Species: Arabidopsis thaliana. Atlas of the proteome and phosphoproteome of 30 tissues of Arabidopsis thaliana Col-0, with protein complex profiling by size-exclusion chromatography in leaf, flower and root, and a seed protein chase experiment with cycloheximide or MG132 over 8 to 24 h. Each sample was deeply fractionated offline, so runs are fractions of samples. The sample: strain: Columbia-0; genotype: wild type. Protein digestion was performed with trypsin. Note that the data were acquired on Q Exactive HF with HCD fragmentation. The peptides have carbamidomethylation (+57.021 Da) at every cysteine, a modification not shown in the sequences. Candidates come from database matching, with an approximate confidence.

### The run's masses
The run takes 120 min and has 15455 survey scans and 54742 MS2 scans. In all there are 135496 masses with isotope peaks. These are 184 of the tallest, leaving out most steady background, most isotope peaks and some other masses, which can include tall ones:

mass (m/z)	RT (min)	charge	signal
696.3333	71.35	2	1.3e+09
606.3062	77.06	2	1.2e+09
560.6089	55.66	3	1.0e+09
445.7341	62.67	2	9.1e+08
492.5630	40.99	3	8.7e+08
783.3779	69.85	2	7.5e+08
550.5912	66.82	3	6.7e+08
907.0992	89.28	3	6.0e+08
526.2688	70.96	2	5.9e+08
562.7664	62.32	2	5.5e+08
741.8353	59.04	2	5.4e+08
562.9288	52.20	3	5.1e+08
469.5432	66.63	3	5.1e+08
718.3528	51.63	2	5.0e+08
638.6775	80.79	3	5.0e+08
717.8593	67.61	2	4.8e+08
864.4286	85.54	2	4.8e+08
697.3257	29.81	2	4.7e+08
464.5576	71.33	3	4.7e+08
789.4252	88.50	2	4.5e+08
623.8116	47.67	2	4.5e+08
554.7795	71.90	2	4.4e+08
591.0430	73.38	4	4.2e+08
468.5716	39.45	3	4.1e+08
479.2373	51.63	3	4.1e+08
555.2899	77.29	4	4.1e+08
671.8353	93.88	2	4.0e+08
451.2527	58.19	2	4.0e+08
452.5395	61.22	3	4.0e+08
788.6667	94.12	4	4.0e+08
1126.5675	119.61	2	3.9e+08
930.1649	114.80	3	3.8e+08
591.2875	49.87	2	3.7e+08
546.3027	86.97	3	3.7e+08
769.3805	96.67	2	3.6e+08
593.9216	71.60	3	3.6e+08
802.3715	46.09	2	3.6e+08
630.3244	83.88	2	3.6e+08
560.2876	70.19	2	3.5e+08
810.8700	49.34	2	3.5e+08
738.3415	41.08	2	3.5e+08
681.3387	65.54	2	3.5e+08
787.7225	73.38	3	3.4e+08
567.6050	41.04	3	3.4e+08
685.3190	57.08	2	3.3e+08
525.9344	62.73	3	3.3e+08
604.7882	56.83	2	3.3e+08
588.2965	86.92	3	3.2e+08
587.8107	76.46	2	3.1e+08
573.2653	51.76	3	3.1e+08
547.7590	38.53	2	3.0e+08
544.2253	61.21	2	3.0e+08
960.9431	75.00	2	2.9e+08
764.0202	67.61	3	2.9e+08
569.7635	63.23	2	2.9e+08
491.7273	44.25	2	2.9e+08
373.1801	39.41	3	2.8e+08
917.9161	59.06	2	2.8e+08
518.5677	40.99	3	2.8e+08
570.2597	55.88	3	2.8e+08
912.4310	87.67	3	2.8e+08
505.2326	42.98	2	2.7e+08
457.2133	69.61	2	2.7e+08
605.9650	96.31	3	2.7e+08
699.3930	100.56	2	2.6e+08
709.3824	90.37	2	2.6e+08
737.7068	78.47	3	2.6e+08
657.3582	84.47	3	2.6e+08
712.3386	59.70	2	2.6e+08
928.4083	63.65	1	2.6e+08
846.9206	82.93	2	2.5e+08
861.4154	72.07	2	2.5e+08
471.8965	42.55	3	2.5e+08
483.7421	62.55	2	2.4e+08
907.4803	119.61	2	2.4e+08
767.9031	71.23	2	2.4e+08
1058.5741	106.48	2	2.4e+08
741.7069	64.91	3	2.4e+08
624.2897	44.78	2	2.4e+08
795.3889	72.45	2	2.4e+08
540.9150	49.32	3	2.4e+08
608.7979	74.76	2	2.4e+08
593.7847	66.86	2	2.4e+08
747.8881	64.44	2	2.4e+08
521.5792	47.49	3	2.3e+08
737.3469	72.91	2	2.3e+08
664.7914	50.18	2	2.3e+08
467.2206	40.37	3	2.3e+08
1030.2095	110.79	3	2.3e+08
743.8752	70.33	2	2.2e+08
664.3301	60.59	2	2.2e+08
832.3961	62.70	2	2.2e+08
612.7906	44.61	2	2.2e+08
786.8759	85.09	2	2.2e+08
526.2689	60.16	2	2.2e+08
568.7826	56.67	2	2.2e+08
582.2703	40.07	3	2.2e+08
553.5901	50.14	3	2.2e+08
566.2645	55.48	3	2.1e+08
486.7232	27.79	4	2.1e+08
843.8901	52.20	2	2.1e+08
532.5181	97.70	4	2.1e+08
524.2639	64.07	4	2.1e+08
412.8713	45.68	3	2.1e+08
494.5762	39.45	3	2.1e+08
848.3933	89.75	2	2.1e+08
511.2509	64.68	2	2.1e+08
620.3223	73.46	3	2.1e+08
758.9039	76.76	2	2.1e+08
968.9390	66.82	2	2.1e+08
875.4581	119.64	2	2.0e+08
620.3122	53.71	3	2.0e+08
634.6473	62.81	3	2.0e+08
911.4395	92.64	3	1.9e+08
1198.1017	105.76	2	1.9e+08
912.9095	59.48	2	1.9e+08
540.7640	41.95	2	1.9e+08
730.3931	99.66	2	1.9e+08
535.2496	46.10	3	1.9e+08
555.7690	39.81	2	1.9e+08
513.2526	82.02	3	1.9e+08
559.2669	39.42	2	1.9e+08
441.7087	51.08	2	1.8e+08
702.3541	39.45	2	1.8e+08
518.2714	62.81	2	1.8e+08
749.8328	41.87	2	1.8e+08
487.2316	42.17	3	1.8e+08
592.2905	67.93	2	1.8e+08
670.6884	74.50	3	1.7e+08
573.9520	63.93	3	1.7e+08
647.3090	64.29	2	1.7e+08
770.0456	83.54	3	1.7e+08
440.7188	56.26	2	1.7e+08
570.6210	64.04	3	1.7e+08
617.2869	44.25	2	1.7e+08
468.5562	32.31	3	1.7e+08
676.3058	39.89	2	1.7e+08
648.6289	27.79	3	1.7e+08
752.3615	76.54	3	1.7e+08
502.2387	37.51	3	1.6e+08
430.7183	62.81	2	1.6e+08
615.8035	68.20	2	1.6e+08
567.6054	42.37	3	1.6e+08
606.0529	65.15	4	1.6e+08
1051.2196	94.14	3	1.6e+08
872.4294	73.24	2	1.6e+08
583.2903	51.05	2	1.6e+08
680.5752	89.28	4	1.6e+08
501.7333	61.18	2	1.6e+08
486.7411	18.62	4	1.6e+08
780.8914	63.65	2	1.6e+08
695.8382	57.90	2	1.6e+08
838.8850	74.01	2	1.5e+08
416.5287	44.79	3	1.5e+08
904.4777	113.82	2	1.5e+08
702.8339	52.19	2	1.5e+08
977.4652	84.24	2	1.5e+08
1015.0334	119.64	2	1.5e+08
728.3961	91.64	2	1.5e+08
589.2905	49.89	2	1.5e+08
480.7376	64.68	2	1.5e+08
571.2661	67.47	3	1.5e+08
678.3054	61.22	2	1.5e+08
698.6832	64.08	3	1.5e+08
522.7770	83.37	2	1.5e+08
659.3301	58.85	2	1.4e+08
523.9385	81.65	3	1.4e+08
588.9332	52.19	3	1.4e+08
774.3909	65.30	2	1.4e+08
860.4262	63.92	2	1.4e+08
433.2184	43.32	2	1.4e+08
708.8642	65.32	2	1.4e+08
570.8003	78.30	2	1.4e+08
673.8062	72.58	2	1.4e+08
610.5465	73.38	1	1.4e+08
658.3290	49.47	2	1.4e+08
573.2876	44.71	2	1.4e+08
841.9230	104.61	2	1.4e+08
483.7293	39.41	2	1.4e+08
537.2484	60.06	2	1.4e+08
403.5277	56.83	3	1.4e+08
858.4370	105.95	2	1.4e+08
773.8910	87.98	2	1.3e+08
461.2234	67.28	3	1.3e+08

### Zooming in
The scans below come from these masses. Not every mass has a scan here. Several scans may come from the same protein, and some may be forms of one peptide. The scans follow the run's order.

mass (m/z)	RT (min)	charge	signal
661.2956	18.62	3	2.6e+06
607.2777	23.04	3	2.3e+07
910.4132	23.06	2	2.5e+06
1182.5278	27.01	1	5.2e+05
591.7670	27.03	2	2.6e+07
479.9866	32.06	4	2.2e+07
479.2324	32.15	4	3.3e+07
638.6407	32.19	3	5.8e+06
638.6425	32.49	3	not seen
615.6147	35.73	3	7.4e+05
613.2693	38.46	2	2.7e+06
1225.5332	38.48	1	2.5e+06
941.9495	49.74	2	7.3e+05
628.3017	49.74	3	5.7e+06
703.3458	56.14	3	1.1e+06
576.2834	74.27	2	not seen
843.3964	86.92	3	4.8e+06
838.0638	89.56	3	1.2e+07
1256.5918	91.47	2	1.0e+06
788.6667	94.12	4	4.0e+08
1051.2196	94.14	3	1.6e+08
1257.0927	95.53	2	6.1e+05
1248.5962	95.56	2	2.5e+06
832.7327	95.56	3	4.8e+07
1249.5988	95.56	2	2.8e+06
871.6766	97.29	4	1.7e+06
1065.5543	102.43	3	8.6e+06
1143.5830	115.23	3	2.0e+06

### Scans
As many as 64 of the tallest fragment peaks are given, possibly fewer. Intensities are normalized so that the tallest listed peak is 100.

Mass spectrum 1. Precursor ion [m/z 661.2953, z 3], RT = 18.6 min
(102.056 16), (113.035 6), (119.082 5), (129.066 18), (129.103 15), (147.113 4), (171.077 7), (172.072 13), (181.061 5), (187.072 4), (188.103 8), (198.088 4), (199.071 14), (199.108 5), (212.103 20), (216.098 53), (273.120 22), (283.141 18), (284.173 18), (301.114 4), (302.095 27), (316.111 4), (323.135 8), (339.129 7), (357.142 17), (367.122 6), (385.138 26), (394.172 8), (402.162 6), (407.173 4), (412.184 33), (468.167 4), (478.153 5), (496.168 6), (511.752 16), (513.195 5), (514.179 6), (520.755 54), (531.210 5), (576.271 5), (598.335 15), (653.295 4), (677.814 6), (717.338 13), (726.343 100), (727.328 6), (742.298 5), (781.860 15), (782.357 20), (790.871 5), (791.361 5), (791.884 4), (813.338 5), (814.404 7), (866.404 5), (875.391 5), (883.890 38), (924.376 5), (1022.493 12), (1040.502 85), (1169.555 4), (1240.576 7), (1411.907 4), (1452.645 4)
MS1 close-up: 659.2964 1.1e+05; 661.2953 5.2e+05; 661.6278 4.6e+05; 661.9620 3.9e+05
Putative peptide: TNGEEPNAEPETDGKEHK - 99%
Protein: Sister chromatid cohesion protein PDS5 homolog E (PDS5E, Q9S9P0)
Peak annotations: y13++ (726.343), y9 (1040.502), y9++ (520.755), b2 (216.098), y16++ (883.890), EPNA internal (412.184), b4-NH3 (385.138), b3 (273.120), PN internal (212.103), y14-NH3++ (782.357), PNA internal (283.141), y2 (284.173), y9-H2O++ (511.752), immonium E (102.056), y14-H2O++ (781.860), y1-H2O (129.103), y5 (598.335), b2-NH3 (199.071), y13-H2O++ (717.338), NG internal (172.072), y9-H2O (1022.493), a2 (188.103), y7 (814.404), y11 (1240.576), y12++ (677.814), b5-NH3 (514.179), b4 (402.162), b8 (813.338), y14++ (790.871), b5-H2O (513.195), b5 (531.210), y16-NH3++ (875.391), y10-H2O++ (576.271), b7 (742.298), b9-H2O (924.376), y1 (147.113), y10 (1169.555), GE internal (187.072), NGE internal (301.114), b2-H2O (198.088)

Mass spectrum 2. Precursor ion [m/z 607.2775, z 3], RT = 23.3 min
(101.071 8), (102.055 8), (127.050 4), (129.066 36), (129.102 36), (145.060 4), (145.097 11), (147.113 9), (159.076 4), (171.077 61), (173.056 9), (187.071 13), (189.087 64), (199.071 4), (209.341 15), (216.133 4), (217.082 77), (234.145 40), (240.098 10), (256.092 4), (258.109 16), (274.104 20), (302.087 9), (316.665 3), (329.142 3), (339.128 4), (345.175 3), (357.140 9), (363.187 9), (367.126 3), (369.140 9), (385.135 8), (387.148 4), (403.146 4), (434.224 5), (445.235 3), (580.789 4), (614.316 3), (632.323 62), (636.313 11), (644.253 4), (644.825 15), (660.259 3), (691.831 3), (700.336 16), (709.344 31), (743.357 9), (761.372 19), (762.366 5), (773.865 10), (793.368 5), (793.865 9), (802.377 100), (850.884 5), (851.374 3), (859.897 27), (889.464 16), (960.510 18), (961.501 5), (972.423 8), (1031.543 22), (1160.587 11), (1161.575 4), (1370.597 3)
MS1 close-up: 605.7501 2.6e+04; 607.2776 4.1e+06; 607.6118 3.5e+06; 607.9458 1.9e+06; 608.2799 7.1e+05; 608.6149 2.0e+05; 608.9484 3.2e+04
Putative peptide: TDGEEQEAAKEPTAESK - 99%
Protein: Sister chromatid cohesion protein PDS5 homolog E (PDS5E, Q9S9P0)
Peak annotations: y15++ (802.377), b2 (217.082), a2 (189.087), y6 (632.323), y2 (234.145), y1-H2O (129.102), y13++ (709.344), y16++ (859.897), y10 (1031.543), b3 (274.104), y7 (761.372), y9 (960.510), y13-H2O++ (700.336), EQ internal (258.109), y8 (889.464), y12++ (644.825), GE internal (187.071), y11 (1160.587), y12-NH3++ (636.313), y14++ (773.865), EQ-H2O internal (240.098), y7-H2O (743.357), y15-NH3++ (793.865), y3 (363.187), y1 (147.113), EEQ-H2O internal (369.140), DG internal (173.056), immonium E (102.055), b4-H2O (385.135), immonium Q (101.071), y16-H2O++ (850.884), y15-H2O++ (793.368), y4 (434.224), b2-H2O (199.071), EEQ internal (387.148), DG-CO internal (145.060), y2-H2O (216.133), b3-H2O (256.092), GE-CO internal (159.076), y11++ (580.789), b4 (403.146), y6++ (316.665), y16-NH3++ (851.374), y8++ (445.235), y3-H2O (345.175), y6-H2O (614.316)

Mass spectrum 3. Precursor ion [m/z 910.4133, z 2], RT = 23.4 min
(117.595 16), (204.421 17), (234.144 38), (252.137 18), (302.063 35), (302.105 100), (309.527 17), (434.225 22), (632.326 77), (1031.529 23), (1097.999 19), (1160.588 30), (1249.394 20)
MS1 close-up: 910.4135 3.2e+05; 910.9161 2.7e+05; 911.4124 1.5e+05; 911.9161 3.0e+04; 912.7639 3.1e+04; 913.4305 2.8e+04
The same neutral mass as scan 2, in a different charge state and at about the same time. Shared peaks include scan 2's y2, y4, y6, y10 and y11.
Putative peptide: TDGEEQEAAKEPTAESK - 90%
Protein: Sister chromatid cohesion protein PDS5 homolog E (PDS5E, Q9S9P0)
Peak annotations: y6 (632.326), y2 (234.144), y11 (1160.588), y10 (1031.529), y4 (434.225)

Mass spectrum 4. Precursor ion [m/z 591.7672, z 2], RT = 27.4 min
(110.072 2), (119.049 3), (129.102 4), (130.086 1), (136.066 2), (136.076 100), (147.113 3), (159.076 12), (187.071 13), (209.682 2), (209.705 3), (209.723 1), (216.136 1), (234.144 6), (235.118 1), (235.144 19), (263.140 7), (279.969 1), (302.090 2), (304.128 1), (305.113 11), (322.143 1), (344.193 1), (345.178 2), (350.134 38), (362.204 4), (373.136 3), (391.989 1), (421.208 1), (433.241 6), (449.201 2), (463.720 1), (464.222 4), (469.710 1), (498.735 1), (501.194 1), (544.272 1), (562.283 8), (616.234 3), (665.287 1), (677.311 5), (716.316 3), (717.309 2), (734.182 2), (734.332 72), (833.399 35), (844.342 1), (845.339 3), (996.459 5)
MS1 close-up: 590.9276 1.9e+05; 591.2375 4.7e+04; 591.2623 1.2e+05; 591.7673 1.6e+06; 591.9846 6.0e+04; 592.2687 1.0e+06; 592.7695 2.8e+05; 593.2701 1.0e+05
Putative peptide: DAYVGDEAQSK - 99%
Protein: Actin-7 (ACT7, P53492) (or a close relative)
Peak annotations: immonium Y (136.076), y7 (734.332), b3 (350.134), y8 (833.399), YV-CO internal (235.144), b2 (187.071), a2 (159.076), y5 (562.283), YV internal (263.140), y4 (433.241), y2 (234.144), y9 (996.459), y6 (677.311), y3 (362.204), y1-H2O (129.102), GDEA internal (373.136), y7-H2O (716.316), y1 (147.113), y3-NH3 (345.178), y7-NH3 (717.309), b4 (449.201), y9++ (498.735), y1-NH3 (130.086), y3-H2O (344.193), a3 (322.143), y2-H2O (216.136), y5-H2O (544.272), a4 (421.208)

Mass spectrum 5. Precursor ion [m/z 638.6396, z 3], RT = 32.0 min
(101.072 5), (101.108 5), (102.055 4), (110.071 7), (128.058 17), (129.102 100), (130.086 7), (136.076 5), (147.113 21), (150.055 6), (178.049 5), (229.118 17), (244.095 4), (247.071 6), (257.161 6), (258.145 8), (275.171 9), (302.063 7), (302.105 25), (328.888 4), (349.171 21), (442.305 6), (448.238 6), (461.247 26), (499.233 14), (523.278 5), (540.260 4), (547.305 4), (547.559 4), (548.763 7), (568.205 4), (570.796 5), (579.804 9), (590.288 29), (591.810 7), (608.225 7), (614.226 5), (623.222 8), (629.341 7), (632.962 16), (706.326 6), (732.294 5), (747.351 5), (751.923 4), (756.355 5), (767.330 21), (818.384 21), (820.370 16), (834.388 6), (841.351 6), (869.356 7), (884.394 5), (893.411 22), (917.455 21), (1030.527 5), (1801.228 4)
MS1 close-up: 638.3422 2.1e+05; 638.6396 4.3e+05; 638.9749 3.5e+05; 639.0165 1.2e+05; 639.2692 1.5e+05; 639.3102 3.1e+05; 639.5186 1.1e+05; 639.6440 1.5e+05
Putative peptide: KTDEEEHKVADEVEQK - 99%
Protein: Sister chromatid cohesion protein PDS5 homolog E (PDS5E, Q9S9P0)
Peak annotations: y1-H2O (129.102), y15++ (893.411), y7 (818.384), y1 (147.113), y8 (917.455), precursor-NH3+++ (632.962), b14++ (820.370), b8++ (499.233), y2 (275.171), y2-NH3 (258.145), y10++ (591.810), b9++ (548.763), y1-NH3 (130.086), b7 (869.356), immonium H (110.071), b12++ (706.326), y2-H2O (257.161), y14-NH3++ (834.388), y9++ (523.278), y6 (747.351), b6 (732.294), b15++ (884.394), a1 (101.108), immonium Q (101.072), b9-NH3++ (540.260), immonium E (102.055)

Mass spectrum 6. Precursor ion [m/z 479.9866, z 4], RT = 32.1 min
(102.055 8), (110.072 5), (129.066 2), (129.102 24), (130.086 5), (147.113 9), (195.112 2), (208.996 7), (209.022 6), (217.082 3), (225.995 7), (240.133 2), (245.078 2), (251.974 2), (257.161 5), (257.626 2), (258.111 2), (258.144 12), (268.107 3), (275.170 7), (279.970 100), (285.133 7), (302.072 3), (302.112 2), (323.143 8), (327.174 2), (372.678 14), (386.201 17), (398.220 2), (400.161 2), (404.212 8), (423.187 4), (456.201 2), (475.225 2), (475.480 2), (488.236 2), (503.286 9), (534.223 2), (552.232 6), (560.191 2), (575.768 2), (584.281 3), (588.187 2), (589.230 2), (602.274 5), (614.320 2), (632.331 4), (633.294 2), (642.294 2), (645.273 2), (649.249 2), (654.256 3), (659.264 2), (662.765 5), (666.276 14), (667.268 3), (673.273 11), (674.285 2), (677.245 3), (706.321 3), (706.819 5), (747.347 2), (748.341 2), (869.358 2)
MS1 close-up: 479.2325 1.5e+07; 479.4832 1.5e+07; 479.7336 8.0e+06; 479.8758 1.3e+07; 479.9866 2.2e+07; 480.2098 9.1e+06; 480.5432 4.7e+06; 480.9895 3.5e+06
Putative peptide: KTDEEEHKVADEVEQK selected as M+3 - 90%
Protein: Sister chromatid cohesion protein PDS5 homolog E (PDS5E, Q9S9P0)
Peak annotations: y1-H2O (129.102), y3-H2O (386.201), y2-NH3 (258.144), y1 (147.113), y4 (503.286), y3 (404.212), immonium E (102.055), y2 (275.170), b12++ M+1 (706.819), y1-NH3 (130.086), immonium H (110.072), y2-H2O (257.161), y5 (632.331), b12++ (706.321), b10++ (584.281), b10-NH3++ (575.768), y5-H2O (614.320), b7 (869.358), y6 (747.347), b11-NH3++ (633.294), b4-H2O (456.201)

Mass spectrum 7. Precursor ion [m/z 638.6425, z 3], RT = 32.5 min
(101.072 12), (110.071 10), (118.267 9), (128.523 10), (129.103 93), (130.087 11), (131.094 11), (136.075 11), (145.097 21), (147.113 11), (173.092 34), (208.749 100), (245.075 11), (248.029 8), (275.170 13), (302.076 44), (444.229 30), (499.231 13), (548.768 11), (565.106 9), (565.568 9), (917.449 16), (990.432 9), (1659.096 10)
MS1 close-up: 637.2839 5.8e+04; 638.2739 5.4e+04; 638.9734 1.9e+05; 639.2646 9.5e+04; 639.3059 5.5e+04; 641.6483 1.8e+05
The same precursor as scan 5. Recurring here: scan 5's b8++, b9++, y1, y2 and y8.
Putative peptide: KTDEEEHKVADEVEQK - 90%
Protein: Sister chromatid cohesion protein PDS5 homolog E (PDS5E, Q9S9P0)
Peak annotations: y1-H2O (129.103), b3++ (173.092), y8 (917.449), b8++ (499.231), y2 (275.170), immonium Q (101.072), b9++ (548.768), y1-NH3 (130.087), y1 (147.113), immonium H (110.071)

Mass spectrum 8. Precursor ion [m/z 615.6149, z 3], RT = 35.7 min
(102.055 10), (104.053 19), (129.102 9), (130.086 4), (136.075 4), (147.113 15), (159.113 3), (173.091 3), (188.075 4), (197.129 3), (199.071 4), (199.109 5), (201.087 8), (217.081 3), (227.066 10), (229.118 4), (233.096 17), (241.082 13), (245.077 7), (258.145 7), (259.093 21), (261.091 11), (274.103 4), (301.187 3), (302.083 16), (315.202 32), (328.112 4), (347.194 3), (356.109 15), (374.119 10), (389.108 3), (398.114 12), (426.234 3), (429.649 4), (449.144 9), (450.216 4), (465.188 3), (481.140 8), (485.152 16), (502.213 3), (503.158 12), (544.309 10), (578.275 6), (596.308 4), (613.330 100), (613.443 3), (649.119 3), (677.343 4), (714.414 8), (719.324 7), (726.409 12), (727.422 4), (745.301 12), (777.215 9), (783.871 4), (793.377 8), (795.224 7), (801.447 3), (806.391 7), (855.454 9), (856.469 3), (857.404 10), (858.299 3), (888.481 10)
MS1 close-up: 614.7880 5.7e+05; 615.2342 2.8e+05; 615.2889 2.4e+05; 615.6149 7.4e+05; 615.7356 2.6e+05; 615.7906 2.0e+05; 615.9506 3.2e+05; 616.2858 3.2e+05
Putative peptide: MEETDHDVSSVATQPAK - 99%
Protein: Sister chromatid cohesion protein PDS5 homolog E (PDS5E, Q9S9P0)
Peak annotations: y3 (315.202), immonium M (104.053), a2 (233.096), y1 (147.113), b2 (261.091), immonium E (102.055), y5 (544.309), y16++ (857.404), y9 (888.481), y1-H2O (129.102), y7 (714.414), SVA internal (258.145), y1-NH3 (130.086), b7++ (429.649), y15-H2O++ (783.871), b7 (858.299), y8 (801.447), y4-NH3 (426.234)
Probably co-isolated: EDEEIPTNGPK [z=2] - b2 (245.077), y3 (301.187), b3 (374.119), y6 (613.330), y8 (855.454)

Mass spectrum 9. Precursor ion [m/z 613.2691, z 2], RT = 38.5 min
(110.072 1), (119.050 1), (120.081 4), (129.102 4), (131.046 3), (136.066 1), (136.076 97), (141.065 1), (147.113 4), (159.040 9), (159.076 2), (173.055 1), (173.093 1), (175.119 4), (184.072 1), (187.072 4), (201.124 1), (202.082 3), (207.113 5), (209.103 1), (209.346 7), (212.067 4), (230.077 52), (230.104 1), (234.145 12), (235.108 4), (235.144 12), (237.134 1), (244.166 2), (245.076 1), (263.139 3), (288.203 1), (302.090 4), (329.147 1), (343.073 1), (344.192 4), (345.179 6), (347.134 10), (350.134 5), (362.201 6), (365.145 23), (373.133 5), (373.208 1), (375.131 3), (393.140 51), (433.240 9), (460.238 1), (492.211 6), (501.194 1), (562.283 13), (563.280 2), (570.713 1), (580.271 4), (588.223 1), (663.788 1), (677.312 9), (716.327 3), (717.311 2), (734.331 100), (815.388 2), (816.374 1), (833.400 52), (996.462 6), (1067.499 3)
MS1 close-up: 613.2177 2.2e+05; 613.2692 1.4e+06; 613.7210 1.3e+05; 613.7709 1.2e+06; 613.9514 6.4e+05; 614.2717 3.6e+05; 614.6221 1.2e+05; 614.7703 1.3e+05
Relative to scan 4, the neutral mass is about 43.00 Da heavier. Shared peaks include that scan's y2, y3, y4, y5, y6, y7, y8 and y9. Moved by the same mass: scan 4's b2 to 230.077, b3 to 393.140, b4 to 492.211.
Putative peptide: (carb)-DAYVGDEAQSK - 85%
Protein: Actin-7 (ACT7, P53492) (or a close relative)
Peak annotations: y7 (734.331), immonium Y (136.076), b2 (230.077), y8 (833.400), b3 (393.140), a3 (365.145), y5 (562.283), y2 (234.145), YV-CO internal (235.144), b1 (159.040), y4 (433.240), y6 (677.312), y9 (996.462), y3 (362.201), b4 (492.211), y3-NH3 (345.179), GDEA internal (373.133), AY-CO internal (207.113), y1-H2O (129.102), y1 (147.113), AY internal (235.108), b2-H2O (212.067), y3-H2O (344.192), a1 (131.046), b3-H2O (375.131), a2 (202.082), YV internal (263.139), y7-H2O (716.327), y10 (1067.499), y8-H2O (815.388), y7-NH3 (717.311), y8-NH3 (816.374), GD internal (173.055), DE internal (245.076), EAQ internal (329.147)

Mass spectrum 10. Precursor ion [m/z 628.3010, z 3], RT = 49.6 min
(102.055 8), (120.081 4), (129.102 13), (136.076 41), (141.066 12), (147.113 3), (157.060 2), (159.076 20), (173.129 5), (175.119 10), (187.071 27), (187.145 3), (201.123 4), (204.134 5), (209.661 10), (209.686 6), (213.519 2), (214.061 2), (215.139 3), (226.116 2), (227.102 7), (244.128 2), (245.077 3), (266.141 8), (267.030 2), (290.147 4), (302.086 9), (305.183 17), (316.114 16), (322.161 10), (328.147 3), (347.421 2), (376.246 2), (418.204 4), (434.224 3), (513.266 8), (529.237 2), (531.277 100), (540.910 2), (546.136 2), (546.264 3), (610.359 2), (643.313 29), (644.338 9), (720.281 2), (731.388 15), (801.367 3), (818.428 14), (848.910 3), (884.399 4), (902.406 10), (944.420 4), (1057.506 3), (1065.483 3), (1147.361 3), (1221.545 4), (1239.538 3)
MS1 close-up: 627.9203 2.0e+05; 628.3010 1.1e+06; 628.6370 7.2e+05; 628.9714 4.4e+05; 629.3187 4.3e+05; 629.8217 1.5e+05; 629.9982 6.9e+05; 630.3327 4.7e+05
Putative peptide: GEEIDKETYSSIPETGK - 99%
Protein: Sister chromatid cohesion protein PDS5 homolog E (PDS5E, Q9S9P0)
Peak annotations: y5 (531.277), immonium Y (136.076), b2 (187.071), a2 (159.076), y3 (305.183), b3 (316.114), y7 (731.388), y8 (818.428), y1-H2O (129.102), b8 (902.406), immonium E (102.055), y5++ (266.141), y5-H2O (513.266), PE internal (227.102), y2 (204.134), SI-CO internal (173.129), SI internal (201.123), b8-H2O (884.399), b11-H2O (1221.545), y4 (434.224), b6-NH3++ (328.147), b7 (801.367), b9 (1065.483), y15++ (848.910), y1 (147.113), b11 (1239.538), DK internal (244.128)

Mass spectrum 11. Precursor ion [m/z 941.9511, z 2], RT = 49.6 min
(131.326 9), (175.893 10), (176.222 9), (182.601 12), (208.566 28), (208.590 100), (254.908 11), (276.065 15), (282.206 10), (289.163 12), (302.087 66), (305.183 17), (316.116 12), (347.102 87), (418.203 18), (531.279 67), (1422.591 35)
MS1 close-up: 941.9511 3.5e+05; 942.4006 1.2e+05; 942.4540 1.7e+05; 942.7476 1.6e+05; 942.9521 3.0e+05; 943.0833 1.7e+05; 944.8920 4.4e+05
Same neutral mass as scan 10, in a different charge state and at about the same time. Shared peaks include that scan's b3, y3 and y5.
Putative peptide: GEEIDKETYSSIPETGK - 60%
Protein: Sister chromatid cohesion protein PDS5 homolog E (PDS5E, Q9S9P0), if the peptide is right
Peak annotations: y5 (531.279), y3 (305.183), b3 (316.116)

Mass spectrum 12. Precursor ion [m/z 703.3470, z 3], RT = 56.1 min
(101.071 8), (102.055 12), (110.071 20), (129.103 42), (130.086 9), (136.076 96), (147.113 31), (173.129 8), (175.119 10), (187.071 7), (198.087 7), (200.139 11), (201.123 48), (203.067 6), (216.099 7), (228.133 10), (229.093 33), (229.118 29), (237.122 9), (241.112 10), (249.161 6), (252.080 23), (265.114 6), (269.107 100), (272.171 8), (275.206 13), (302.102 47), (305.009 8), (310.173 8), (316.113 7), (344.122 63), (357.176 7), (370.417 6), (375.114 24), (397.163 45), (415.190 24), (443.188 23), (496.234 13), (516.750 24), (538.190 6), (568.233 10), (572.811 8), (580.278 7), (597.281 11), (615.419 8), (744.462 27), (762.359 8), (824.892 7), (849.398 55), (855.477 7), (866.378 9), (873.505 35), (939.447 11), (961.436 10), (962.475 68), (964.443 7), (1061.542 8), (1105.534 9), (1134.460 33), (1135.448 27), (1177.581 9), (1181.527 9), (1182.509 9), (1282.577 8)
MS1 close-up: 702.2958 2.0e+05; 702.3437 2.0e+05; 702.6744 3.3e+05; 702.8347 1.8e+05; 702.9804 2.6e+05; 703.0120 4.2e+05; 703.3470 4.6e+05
Putative peptide: MHQVTYSDGDVEELNLKK selected as M+2 - 99%
Protein: Sister chromatid cohesion protein PDS5 homolog E (PDS5E, Q9S9P0)
Peak annotations: b2 (269.107), immonium Y (136.076), b3 (397.163), y1-H2O (129.103), y7 (873.505), b10 (1134.460), y1 (147.113), y6 (744.462), b7-H2O++ (415.190), SDGD internal (375.114), immonium H (110.071), b4 (496.234), y2 (275.206), immonium E (102.055), b5 (597.281), a2 (241.112), y1-NH3 (130.086), immonium Q (101.071), y5 (615.419), y10++ (572.811), ELN internal (357.176)

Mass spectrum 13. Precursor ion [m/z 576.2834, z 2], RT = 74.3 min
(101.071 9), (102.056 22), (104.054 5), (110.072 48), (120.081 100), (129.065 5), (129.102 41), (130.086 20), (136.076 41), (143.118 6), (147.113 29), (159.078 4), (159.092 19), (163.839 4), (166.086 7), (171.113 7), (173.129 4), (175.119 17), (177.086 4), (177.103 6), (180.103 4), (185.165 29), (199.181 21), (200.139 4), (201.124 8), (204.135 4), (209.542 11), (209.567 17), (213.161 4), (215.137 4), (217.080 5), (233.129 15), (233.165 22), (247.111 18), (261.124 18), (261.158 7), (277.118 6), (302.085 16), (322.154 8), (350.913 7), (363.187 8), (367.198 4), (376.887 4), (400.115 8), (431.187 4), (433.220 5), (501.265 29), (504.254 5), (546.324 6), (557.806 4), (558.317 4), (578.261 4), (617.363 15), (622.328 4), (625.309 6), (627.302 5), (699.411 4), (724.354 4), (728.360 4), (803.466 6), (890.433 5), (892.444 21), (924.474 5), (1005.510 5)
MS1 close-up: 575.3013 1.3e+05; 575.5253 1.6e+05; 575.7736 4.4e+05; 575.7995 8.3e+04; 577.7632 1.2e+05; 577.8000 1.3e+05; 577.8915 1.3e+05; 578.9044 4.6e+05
Putative peptide: no reliable match

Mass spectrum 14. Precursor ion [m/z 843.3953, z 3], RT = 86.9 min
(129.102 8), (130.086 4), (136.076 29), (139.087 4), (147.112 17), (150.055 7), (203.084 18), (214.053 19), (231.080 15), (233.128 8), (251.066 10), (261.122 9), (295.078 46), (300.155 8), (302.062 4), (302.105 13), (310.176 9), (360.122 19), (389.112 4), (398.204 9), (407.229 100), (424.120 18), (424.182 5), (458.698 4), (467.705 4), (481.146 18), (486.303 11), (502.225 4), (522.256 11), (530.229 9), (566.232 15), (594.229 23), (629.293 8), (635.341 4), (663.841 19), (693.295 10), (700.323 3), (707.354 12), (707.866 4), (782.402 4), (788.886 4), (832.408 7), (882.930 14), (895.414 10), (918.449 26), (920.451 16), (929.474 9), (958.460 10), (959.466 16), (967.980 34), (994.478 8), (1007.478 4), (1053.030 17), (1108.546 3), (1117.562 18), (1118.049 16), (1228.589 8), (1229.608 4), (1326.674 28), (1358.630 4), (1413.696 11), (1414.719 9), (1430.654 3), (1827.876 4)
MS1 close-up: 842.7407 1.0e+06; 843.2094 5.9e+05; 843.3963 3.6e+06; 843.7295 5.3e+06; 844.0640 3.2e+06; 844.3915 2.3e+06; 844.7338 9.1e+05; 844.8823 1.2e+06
Putative peptide: M(ox)M(ox)EGIVATSYSPGDKFFIDPYK - 99%
Protein: Putative H/ACA ribonucleoprotein complex subunit 1-like protein 1 (At3g03920, Q8VZT0)
Peak annotations: y3 (407.229), b2 (295.078), y17++ (967.980), immonium Y (136.076), y11 (1326.674), y16++ (918.449), b5 (594.229), y11++ (663.841), b3-CH4SO (360.122), b4 (481.146), b3 (424.120), y20++ (1117.562), y19++ (1053.030), y1 (147.112), y17-NH3++ (959.466), a5 (566.232), b2-CH4SO (231.080), y15++ (882.930), y12++ (707.354), y4 (522.256), y12 (1413.696), b6 (693.295), y7 (929.474), PY internal (261.122), y2 (310.176), PGDK internal (398.204), b5-CH4SO (530.229), y1-H2O (129.102), PY-CO internal (233.128), b6-CH4SO (629.293), y14++ (832.408), y1-NH3 (130.086), y5 (635.341), y6 (782.402), y10 (1229.608), y13++ (788.886), y20-H2O++ (1108.546)
Probably co-isolated: LDACSFVANVYDEGK [z=2] - b3 (300.155), y8 (895.414), y9 (994.478), y11 (1228.589)

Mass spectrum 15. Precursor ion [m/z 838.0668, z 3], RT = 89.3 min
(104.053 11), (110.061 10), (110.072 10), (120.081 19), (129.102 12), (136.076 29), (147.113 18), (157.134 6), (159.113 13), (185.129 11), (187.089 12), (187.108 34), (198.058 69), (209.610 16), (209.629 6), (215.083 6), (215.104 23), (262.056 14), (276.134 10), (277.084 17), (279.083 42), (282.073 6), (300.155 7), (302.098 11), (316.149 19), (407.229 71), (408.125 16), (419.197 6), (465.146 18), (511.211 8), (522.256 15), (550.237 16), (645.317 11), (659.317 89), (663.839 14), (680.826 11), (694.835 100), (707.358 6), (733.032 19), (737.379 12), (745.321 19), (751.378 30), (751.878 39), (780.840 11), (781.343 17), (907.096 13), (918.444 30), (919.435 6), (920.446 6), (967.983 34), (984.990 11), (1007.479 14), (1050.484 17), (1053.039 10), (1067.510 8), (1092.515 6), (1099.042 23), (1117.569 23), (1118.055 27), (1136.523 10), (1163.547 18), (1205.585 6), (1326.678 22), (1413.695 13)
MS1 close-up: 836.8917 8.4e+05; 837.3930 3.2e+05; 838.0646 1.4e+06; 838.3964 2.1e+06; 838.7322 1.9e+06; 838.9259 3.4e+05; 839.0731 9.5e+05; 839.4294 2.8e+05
Against scan 14, this peptide measures about 15.99 Da lighter. Recurring here: that scan's y11, y11++, y12, y12++, y16++, y17++, y19++ and y20++. Moved by the same mass: that scan's b3 to 408.125.
Putative peptide: MM(ox)EGIVATSYSPGDKFFIDPYK - 80% / M(ox)MEGIVATSYSPGDKFFIDPYK - 10%
Localization is not certain.
Protein: Putative H/ACA ribonucleoprotein complex subunit 1-like protein 1 (At3g03920, Q8VZT0)
Peak annotations under the best match: y3 (407.229), b2 (279.083), y17++ (967.983), y16++ (918.444), immonium Y (136.076), y20++ (1117.569), y11 (1326.678), immonium F (120.081), b4 (465.146), y1 (147.113), b3 (408.125), y4 (522.256), y11++ (663.839), y12 (1413.695), y1-H2O (129.102), immonium M (104.053), y19++ (1053.039), EGI internal (300.155), b2-CH4SO (215.083), y12++ (707.358)

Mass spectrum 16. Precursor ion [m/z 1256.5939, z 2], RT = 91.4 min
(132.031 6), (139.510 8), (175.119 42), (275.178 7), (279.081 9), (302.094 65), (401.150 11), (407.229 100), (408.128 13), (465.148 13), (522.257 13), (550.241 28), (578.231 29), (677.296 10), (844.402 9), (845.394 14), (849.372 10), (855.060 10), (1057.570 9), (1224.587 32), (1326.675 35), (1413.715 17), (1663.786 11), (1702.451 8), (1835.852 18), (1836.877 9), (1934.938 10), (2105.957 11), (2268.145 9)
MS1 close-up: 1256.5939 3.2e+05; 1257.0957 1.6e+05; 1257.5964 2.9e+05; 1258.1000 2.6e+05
Compared with scan 14, this peptide measures about 15.99 Da lighter. The peaks in common include that scan's y3, y4, y11 and y12. Shifted by that mass: scan 14's b2 to 279.081, b3 to 408.128, b4 to 465.148, b5 to 578.231, b6 to 677.296.
Putative peptide: M(ox)MEGIVATSYSPGDKFFIDPYK - 65% / MM(ox)EGIVATSYSPGDKFFIDPYK - 35%
Localization is not certain.
Protein: Putative H/ACA ribonucleoprotein complex subunit 1-like protein 1 (At3g03920, Q8VZT0)
Peak annotations under the best match: y3 (407.229), y11 (1326.675), precursor-CH4SO++ (1224.587), b5 (578.231), y16 (1835.852), y12 (1413.715), y4 (522.257), b4 (465.148), b3 (408.128), b19 (2105.957), y14 (1663.786), b4-CH4SO (401.150), y17 (1934.938), b8 (849.372), b6 (677.296), b2 (279.081), y8 (1057.570)

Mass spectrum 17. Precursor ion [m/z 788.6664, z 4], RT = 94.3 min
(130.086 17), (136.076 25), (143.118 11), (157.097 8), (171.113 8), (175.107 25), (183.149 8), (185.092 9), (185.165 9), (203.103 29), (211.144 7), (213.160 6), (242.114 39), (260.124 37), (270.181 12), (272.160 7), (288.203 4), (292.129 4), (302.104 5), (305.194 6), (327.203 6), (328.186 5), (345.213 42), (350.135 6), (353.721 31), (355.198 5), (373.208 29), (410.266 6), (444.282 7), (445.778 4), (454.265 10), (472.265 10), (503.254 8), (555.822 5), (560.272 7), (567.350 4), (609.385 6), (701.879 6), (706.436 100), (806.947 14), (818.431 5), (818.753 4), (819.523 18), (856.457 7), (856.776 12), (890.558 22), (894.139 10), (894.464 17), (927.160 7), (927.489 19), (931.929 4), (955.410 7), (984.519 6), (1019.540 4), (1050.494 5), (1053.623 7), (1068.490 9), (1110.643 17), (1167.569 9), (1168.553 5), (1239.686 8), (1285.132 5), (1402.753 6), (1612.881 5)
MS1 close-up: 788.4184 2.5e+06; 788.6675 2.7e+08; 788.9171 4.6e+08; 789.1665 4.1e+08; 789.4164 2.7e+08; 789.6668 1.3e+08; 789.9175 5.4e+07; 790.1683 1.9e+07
Putative peptide: TTGIVLDSGDGVSHTVPIYEGYALPHAILR - 90%
Protein: Actin-7 (ACT7, P53492) (or a close relative)
Peak annotations: y6 (706.436), y6-NH3++ (345.213), b3-H2O (242.114), b3 (260.124), y6++ (353.721), b4 (373.208), b2 (203.103), a2 (175.107), immonium Y (136.076), y8 (890.558), y26+++ M+1 (927.489), y7 (819.523), y10 (1110.643), y14++ (806.947), GIV internal (270.181), GI-CO internal (143.118), b5-H2O (454.265), y25+++ (894.139), b2-H2O (185.092), IV-CO internal (185.165), GI internal (171.113), GV internal (157.097), y11 (1239.686), PI-CO internal (183.149), PIYE internal (503.254), PI internal (211.144), TGI internal (272.160), PIYEG internal (560.272), y26+++ (927.160), y9 (1053.623), IV internal (213.160), YEG internal (350.135), y12 (1402.753), y12++ (701.879), y5++ (305.194), y5 (609.385), y7++ (410.266), y14 (1612.881), b4-H2O (355.198), VLD internal (328.186), y10++ (555.822), y2 (288.203), GYA internal (292.129), y8++ (445.778), b6-H2O (567.350)

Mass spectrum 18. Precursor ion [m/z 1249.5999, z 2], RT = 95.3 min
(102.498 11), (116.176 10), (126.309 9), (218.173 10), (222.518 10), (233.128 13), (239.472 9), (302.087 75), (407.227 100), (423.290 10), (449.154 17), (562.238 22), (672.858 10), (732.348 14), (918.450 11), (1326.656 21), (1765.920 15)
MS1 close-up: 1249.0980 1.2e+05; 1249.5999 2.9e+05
Putative peptide: MMEGIVATSYSPGDKFFIDPYK selected as M+2 - 90%
Protein: Putative H/ACA ribonucleoprotein complex subunit 1-like protein 1 (At3g03920, Q8VZT0)
Peak annotations: y3 (407.227), b5 (562.238), y11 (1326.656), b4 (449.154), b7 (732.348), y16++ (918.450)

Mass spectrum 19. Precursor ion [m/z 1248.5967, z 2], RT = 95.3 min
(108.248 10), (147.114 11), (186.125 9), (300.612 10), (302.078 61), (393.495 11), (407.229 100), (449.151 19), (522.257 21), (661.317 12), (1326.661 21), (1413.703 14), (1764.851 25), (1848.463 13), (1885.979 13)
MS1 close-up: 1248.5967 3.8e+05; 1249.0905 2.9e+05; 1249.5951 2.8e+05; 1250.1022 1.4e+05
Compared with scan 14, this peptide measures about 31.99 Da lighter. The peaks in common include scan 14's y1, y3, y4, y11 and y12. Shifted by that mass: that scan's b4 to 449.151, b6 to 661.317.
Putative peptide: MMEGIVATSYSPGDKFFIDPYK - 90%
Protein: Putative H/ACA ribonucleoprotein complex subunit 1-like protein 1 (At3g03920, Q8VZT0)
Peak annotations: y3 (407.229), y15 (1764.851), y11 (1326.661), y4 (522.257), b4 (449.151), y12 (1413.703), b6 (661.317), y1 (147.114)

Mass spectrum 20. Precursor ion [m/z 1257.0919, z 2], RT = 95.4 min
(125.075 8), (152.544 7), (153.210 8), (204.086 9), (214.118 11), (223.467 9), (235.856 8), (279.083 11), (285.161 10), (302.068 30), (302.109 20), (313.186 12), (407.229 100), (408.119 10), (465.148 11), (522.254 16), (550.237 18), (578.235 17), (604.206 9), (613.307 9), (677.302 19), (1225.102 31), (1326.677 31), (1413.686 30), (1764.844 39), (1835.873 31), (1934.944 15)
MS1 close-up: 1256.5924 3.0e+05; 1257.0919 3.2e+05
Putative peptide: M(ox)MEGIVATSYSPGDKFFIDPYK selected as M+1 - 55% / MM(ox)EGIVATSYSPGDKFFIDPYK selected as M+1 - 35%
Localization is not certain.
Protein: Putative H/ACA ribonucleoprotein complex subunit 1-like protein 1 (At3g03920, Q8VZT0)
Peak annotations under the best match: y3 (407.229), y15 (1764.844), y11 (1326.677), y16 (1835.873), y12 (1413.686), b6 (677.302), a5 (550.237), b5 (578.235), y4 (522.254), y17 (1934.944), b2 (279.083), b4 (465.148), b3 (408.119)

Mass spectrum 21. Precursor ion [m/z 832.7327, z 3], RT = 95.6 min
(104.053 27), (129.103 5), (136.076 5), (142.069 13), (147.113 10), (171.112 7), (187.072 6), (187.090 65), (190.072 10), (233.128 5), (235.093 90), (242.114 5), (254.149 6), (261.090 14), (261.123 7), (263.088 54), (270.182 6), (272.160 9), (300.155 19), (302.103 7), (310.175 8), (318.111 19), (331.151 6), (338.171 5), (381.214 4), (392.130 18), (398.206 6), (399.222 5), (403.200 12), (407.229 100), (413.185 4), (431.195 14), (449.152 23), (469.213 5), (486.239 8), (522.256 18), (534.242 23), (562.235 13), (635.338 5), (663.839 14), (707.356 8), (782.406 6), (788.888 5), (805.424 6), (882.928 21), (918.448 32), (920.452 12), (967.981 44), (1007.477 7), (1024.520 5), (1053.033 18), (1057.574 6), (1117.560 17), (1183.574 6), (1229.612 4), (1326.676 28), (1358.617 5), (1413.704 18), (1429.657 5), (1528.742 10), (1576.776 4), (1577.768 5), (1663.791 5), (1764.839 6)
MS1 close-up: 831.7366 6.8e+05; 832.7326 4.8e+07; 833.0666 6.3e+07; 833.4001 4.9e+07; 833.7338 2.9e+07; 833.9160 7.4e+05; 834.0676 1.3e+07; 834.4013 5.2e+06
Same neutral mass as scan 19, in a different charge state and at about the same time. Recurring here: that scan's b4, y1, y3, y4, y11, y12 and y15.
Putative peptide: MMEGIVATSYSPGDKFFIDPYK - 99%
Protein: Putative H/ACA ribonucleoprotein complex subunit 1-like protein 1 (At3g03920, Q8VZT0)
Peak annotations: y3 (407.229), a2 (235.093), b2 (263.088), y17++ (967.981), y16++ (918.448), y11 (1326.676), immonium M (104.053), b4 (449.152), a5 (534.242), y15++ (882.928), EGI internal (300.155), MEG internal (318.111), y19++ (1053.033), b3 (392.130), y12 (1413.704), y4 (522.256), y20++ (1117.560), y11++ (663.839), MEGI internal (431.195), ME internal (261.090), b5 (562.235), y1 (147.113), VAT internal (272.160), y2 (310.175), y12++ (707.356), PY internal (261.123), GI internal (171.112), y6 (782.406), PGDK internal (398.206), VAT-H2O internal (254.149), EG internal (187.072), GIV internal (270.182), y15 (1764.839), y8 (1057.574), y18++ (1024.520), PY-CO internal (233.128), immonium Y (136.076), y1-H2O (129.103), SPG internal (242.114), y14 (1663.791), EGIV internal (399.222), y5 (635.338), y13++ (788.888), y13 M+1 (1577.768), y10 (1229.612), y13 (1576.776)

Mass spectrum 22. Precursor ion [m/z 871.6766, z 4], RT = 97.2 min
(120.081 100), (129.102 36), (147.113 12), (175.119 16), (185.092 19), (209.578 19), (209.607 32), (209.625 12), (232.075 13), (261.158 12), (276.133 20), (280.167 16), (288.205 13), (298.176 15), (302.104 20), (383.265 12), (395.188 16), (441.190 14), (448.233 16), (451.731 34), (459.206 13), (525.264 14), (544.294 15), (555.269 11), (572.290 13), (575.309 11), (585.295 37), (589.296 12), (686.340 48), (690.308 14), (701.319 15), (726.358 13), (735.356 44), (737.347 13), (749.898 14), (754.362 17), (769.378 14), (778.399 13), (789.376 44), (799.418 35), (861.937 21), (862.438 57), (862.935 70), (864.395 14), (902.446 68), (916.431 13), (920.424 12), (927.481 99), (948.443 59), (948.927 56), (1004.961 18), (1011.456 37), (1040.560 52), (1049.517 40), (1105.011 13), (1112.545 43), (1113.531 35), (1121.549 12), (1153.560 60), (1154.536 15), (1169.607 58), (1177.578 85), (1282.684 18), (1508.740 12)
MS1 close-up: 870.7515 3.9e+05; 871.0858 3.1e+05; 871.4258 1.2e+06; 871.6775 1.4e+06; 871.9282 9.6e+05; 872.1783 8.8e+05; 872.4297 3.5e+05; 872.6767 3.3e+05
Putative peptide: FRCPEVLFQPSLIGMEAPGIHETTYN(deam)SIM(ox)K selected as M+1 - 90%
Protein: Actin-7 (ACT7, P53492)
Peak annotations: immonium F (120.081), b9 (1177.578), b7 (902.446), y21++ (1153.560), y17++ (948.443), b6 (789.376), y29+++ (1112.545), b8 (1049.517), y1-H2O (129.102), b7++ (451.731), y18++ (1004.961), y13++ (754.362), b6++ (395.188), PSL-H2O internal (280.167), PSL internal (298.176), b8++ (525.264), b5 (690.308), y21+++ (769.378), y17-CH4SO++ (916.431), y20++ (1105.011), b9++ (589.296), y1 (147.113)

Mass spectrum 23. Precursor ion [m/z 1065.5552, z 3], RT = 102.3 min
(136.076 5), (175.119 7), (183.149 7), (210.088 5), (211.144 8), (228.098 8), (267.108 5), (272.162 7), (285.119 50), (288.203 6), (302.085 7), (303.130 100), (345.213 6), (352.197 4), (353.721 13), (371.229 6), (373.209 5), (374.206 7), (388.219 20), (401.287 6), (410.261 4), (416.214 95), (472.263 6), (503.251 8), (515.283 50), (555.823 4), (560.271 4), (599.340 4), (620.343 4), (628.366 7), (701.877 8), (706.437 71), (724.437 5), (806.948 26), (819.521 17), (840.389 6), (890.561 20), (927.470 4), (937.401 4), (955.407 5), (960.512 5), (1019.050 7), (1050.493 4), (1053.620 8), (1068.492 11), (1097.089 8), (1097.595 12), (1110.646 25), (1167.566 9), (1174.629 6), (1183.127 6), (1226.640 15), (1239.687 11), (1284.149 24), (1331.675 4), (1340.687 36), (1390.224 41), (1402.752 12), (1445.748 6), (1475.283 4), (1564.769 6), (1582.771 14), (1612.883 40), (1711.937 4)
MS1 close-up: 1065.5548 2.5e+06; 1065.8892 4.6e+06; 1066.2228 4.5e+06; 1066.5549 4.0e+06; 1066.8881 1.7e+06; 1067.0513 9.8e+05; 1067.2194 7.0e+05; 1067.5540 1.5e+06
Compared with scan 17, this peptide measures about 43.01 Da heavier. Recurring here: that scan's y9, y10, y10++, y11, y12, y12++, y14 and y14++. Shifted by that mass: that scan's b3 to 303.130, b4 to 416.214.
Putative peptide: (carb)-TTGIVLDSGDGVSHTVPIYEGYALPHAILR - 90%
Protein: Actin-7 (ACT7, P53492) (or a close relative)
Peak annotations: b3 (303.130), b4 (416.214), y6 (706.437), b5 (515.283), b3-H2O (285.119), y26++ (1390.224), y14 (1612.883), y25++ (1340.687), y14++ (806.948), y10 (1110.646), y24++ (1284.149), y8 (890.561), a4 (388.219), y7 (819.521), y23++ (1226.640), b16 (1582.771), y6++ (353.721), y20++ M+1 (1097.595), y12 (1402.752), y11 (1239.687), y12++ (701.877), PIYE internal (503.251), b2-H2O (228.098), y9 (1053.620), PI internal (211.144), y20++ (1097.089), PIY internal (374.206), b6 (628.366), y1 (175.119), TGI internal (272.162), PI-CO internal (183.149), y18++ (1019.050), y22++ (1183.127), y6-NH3++ (345.213), y2 (288.203), y3 (401.287), b16-H2O (1564.769), TGIV internal (371.229), immonium Y (136.076), y10++ (555.823), PIYEG internal (560.271), y11++ (620.343), y28++ (1475.283), y15 (1711.937), y7++ (410.261), y25-H2O++ (1331.675)

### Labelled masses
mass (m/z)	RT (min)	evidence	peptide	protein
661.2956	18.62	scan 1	TNGEEPNAEPETDGKEHK	PDS5E
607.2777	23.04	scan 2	TDGEEQEAAKEPTAESK	PDS5E
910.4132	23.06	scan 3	TDGEEQEAAKEPTAESK	PDS5E
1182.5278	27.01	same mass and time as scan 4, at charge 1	DAYVGDEAQSK	ACT7 (or a close relative)
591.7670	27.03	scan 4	DAYVGDEAQSK	ACT7 (or a close relative)
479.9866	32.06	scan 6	KTDEEEHKVADEVEQK selected as M+3	PDS5E
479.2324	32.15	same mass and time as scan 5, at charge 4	KTDEEEHKVADEVEQK	PDS5E
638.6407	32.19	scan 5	KTDEEEHKVADEVEQK	PDS5E
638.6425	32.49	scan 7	KTDEEEHKVADEVEQK	PDS5E
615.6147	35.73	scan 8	MEETDHDVSSVATQPAK	PDS5E
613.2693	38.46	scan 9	(carb)-DAYVGDEAQSK	ACT7 (or a close relative)
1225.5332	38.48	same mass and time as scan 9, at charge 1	(carb)-DAYVGDEAQSK	ACT7 (or a close relative)
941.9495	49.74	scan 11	GEEIDKETYSSIPETGK (uncertain)	PDS5E, if the peptide is right
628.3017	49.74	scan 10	GEEIDKETYSSIPETGK	PDS5E
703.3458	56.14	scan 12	MHQVTYSDGDVEELNLKK selected as M+2	PDS5E
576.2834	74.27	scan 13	unknown	-
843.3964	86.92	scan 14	M(ox)M(ox)EGIVATSYSPGDKFFIDPYK	At3g03920
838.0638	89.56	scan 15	MM(ox)EGIVATSYSPGDKFFIDPYK (site uncertain)	At3g03920
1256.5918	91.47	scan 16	M(ox)MEGIVATSYSPGDKFFIDPYK (site uncertain)	At3g03920
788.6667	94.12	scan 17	TTGIVLDSGDGVSHTVPIYEGYALPHAILR	ACT7 (or a close relative)
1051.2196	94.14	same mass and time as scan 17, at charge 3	TTGIVLDSGDGVSHTVPIYEGYALPHAILR	ACT7 (or a close relative)
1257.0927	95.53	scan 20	M(ox)MEGIVATSYSPGDKFFIDPYK selected as M+1 (site uncertain)	At3g03920
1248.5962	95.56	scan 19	MMEGIVATSYSPGDKFFIDPYK	At3g03920
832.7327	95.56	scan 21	MMEGIVATSYSPGDKFFIDPYK	At3g03920
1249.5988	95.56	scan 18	MMEGIVATSYSPGDKFFIDPYK selected as M+2	At3g03920
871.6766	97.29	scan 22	FRCPEVLFQPSLIGMEAPGIHETTYN(deam)SIM(ox)K selected as M+1	ACT7
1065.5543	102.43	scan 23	(carb)-TTGIVLDSGDGVSHTVPIYEGYALPHAILR	ACT7 (or a close relative)
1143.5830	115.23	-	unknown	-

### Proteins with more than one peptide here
- Scans 1, 2, 3, 5, 6, 7, 8, 10 and 12: 6 peptides of Sister chromatid cohesion protein PDS5 homolog E (PDS5E, Q9S9P0). These scans cover residues 423-439, 600-617, 791-825, 869-884 and 940-956 of its 990 residues. Scan 11 may belong here too.
- Scans 4, 9, 17, 22 and 23: 3 peptides of Actin-7 (ACT7, P53492). These scans cover residues 53-63, 150-179 and 257-286 of its 377 residues. 2 of the peptides could also come from a close relative.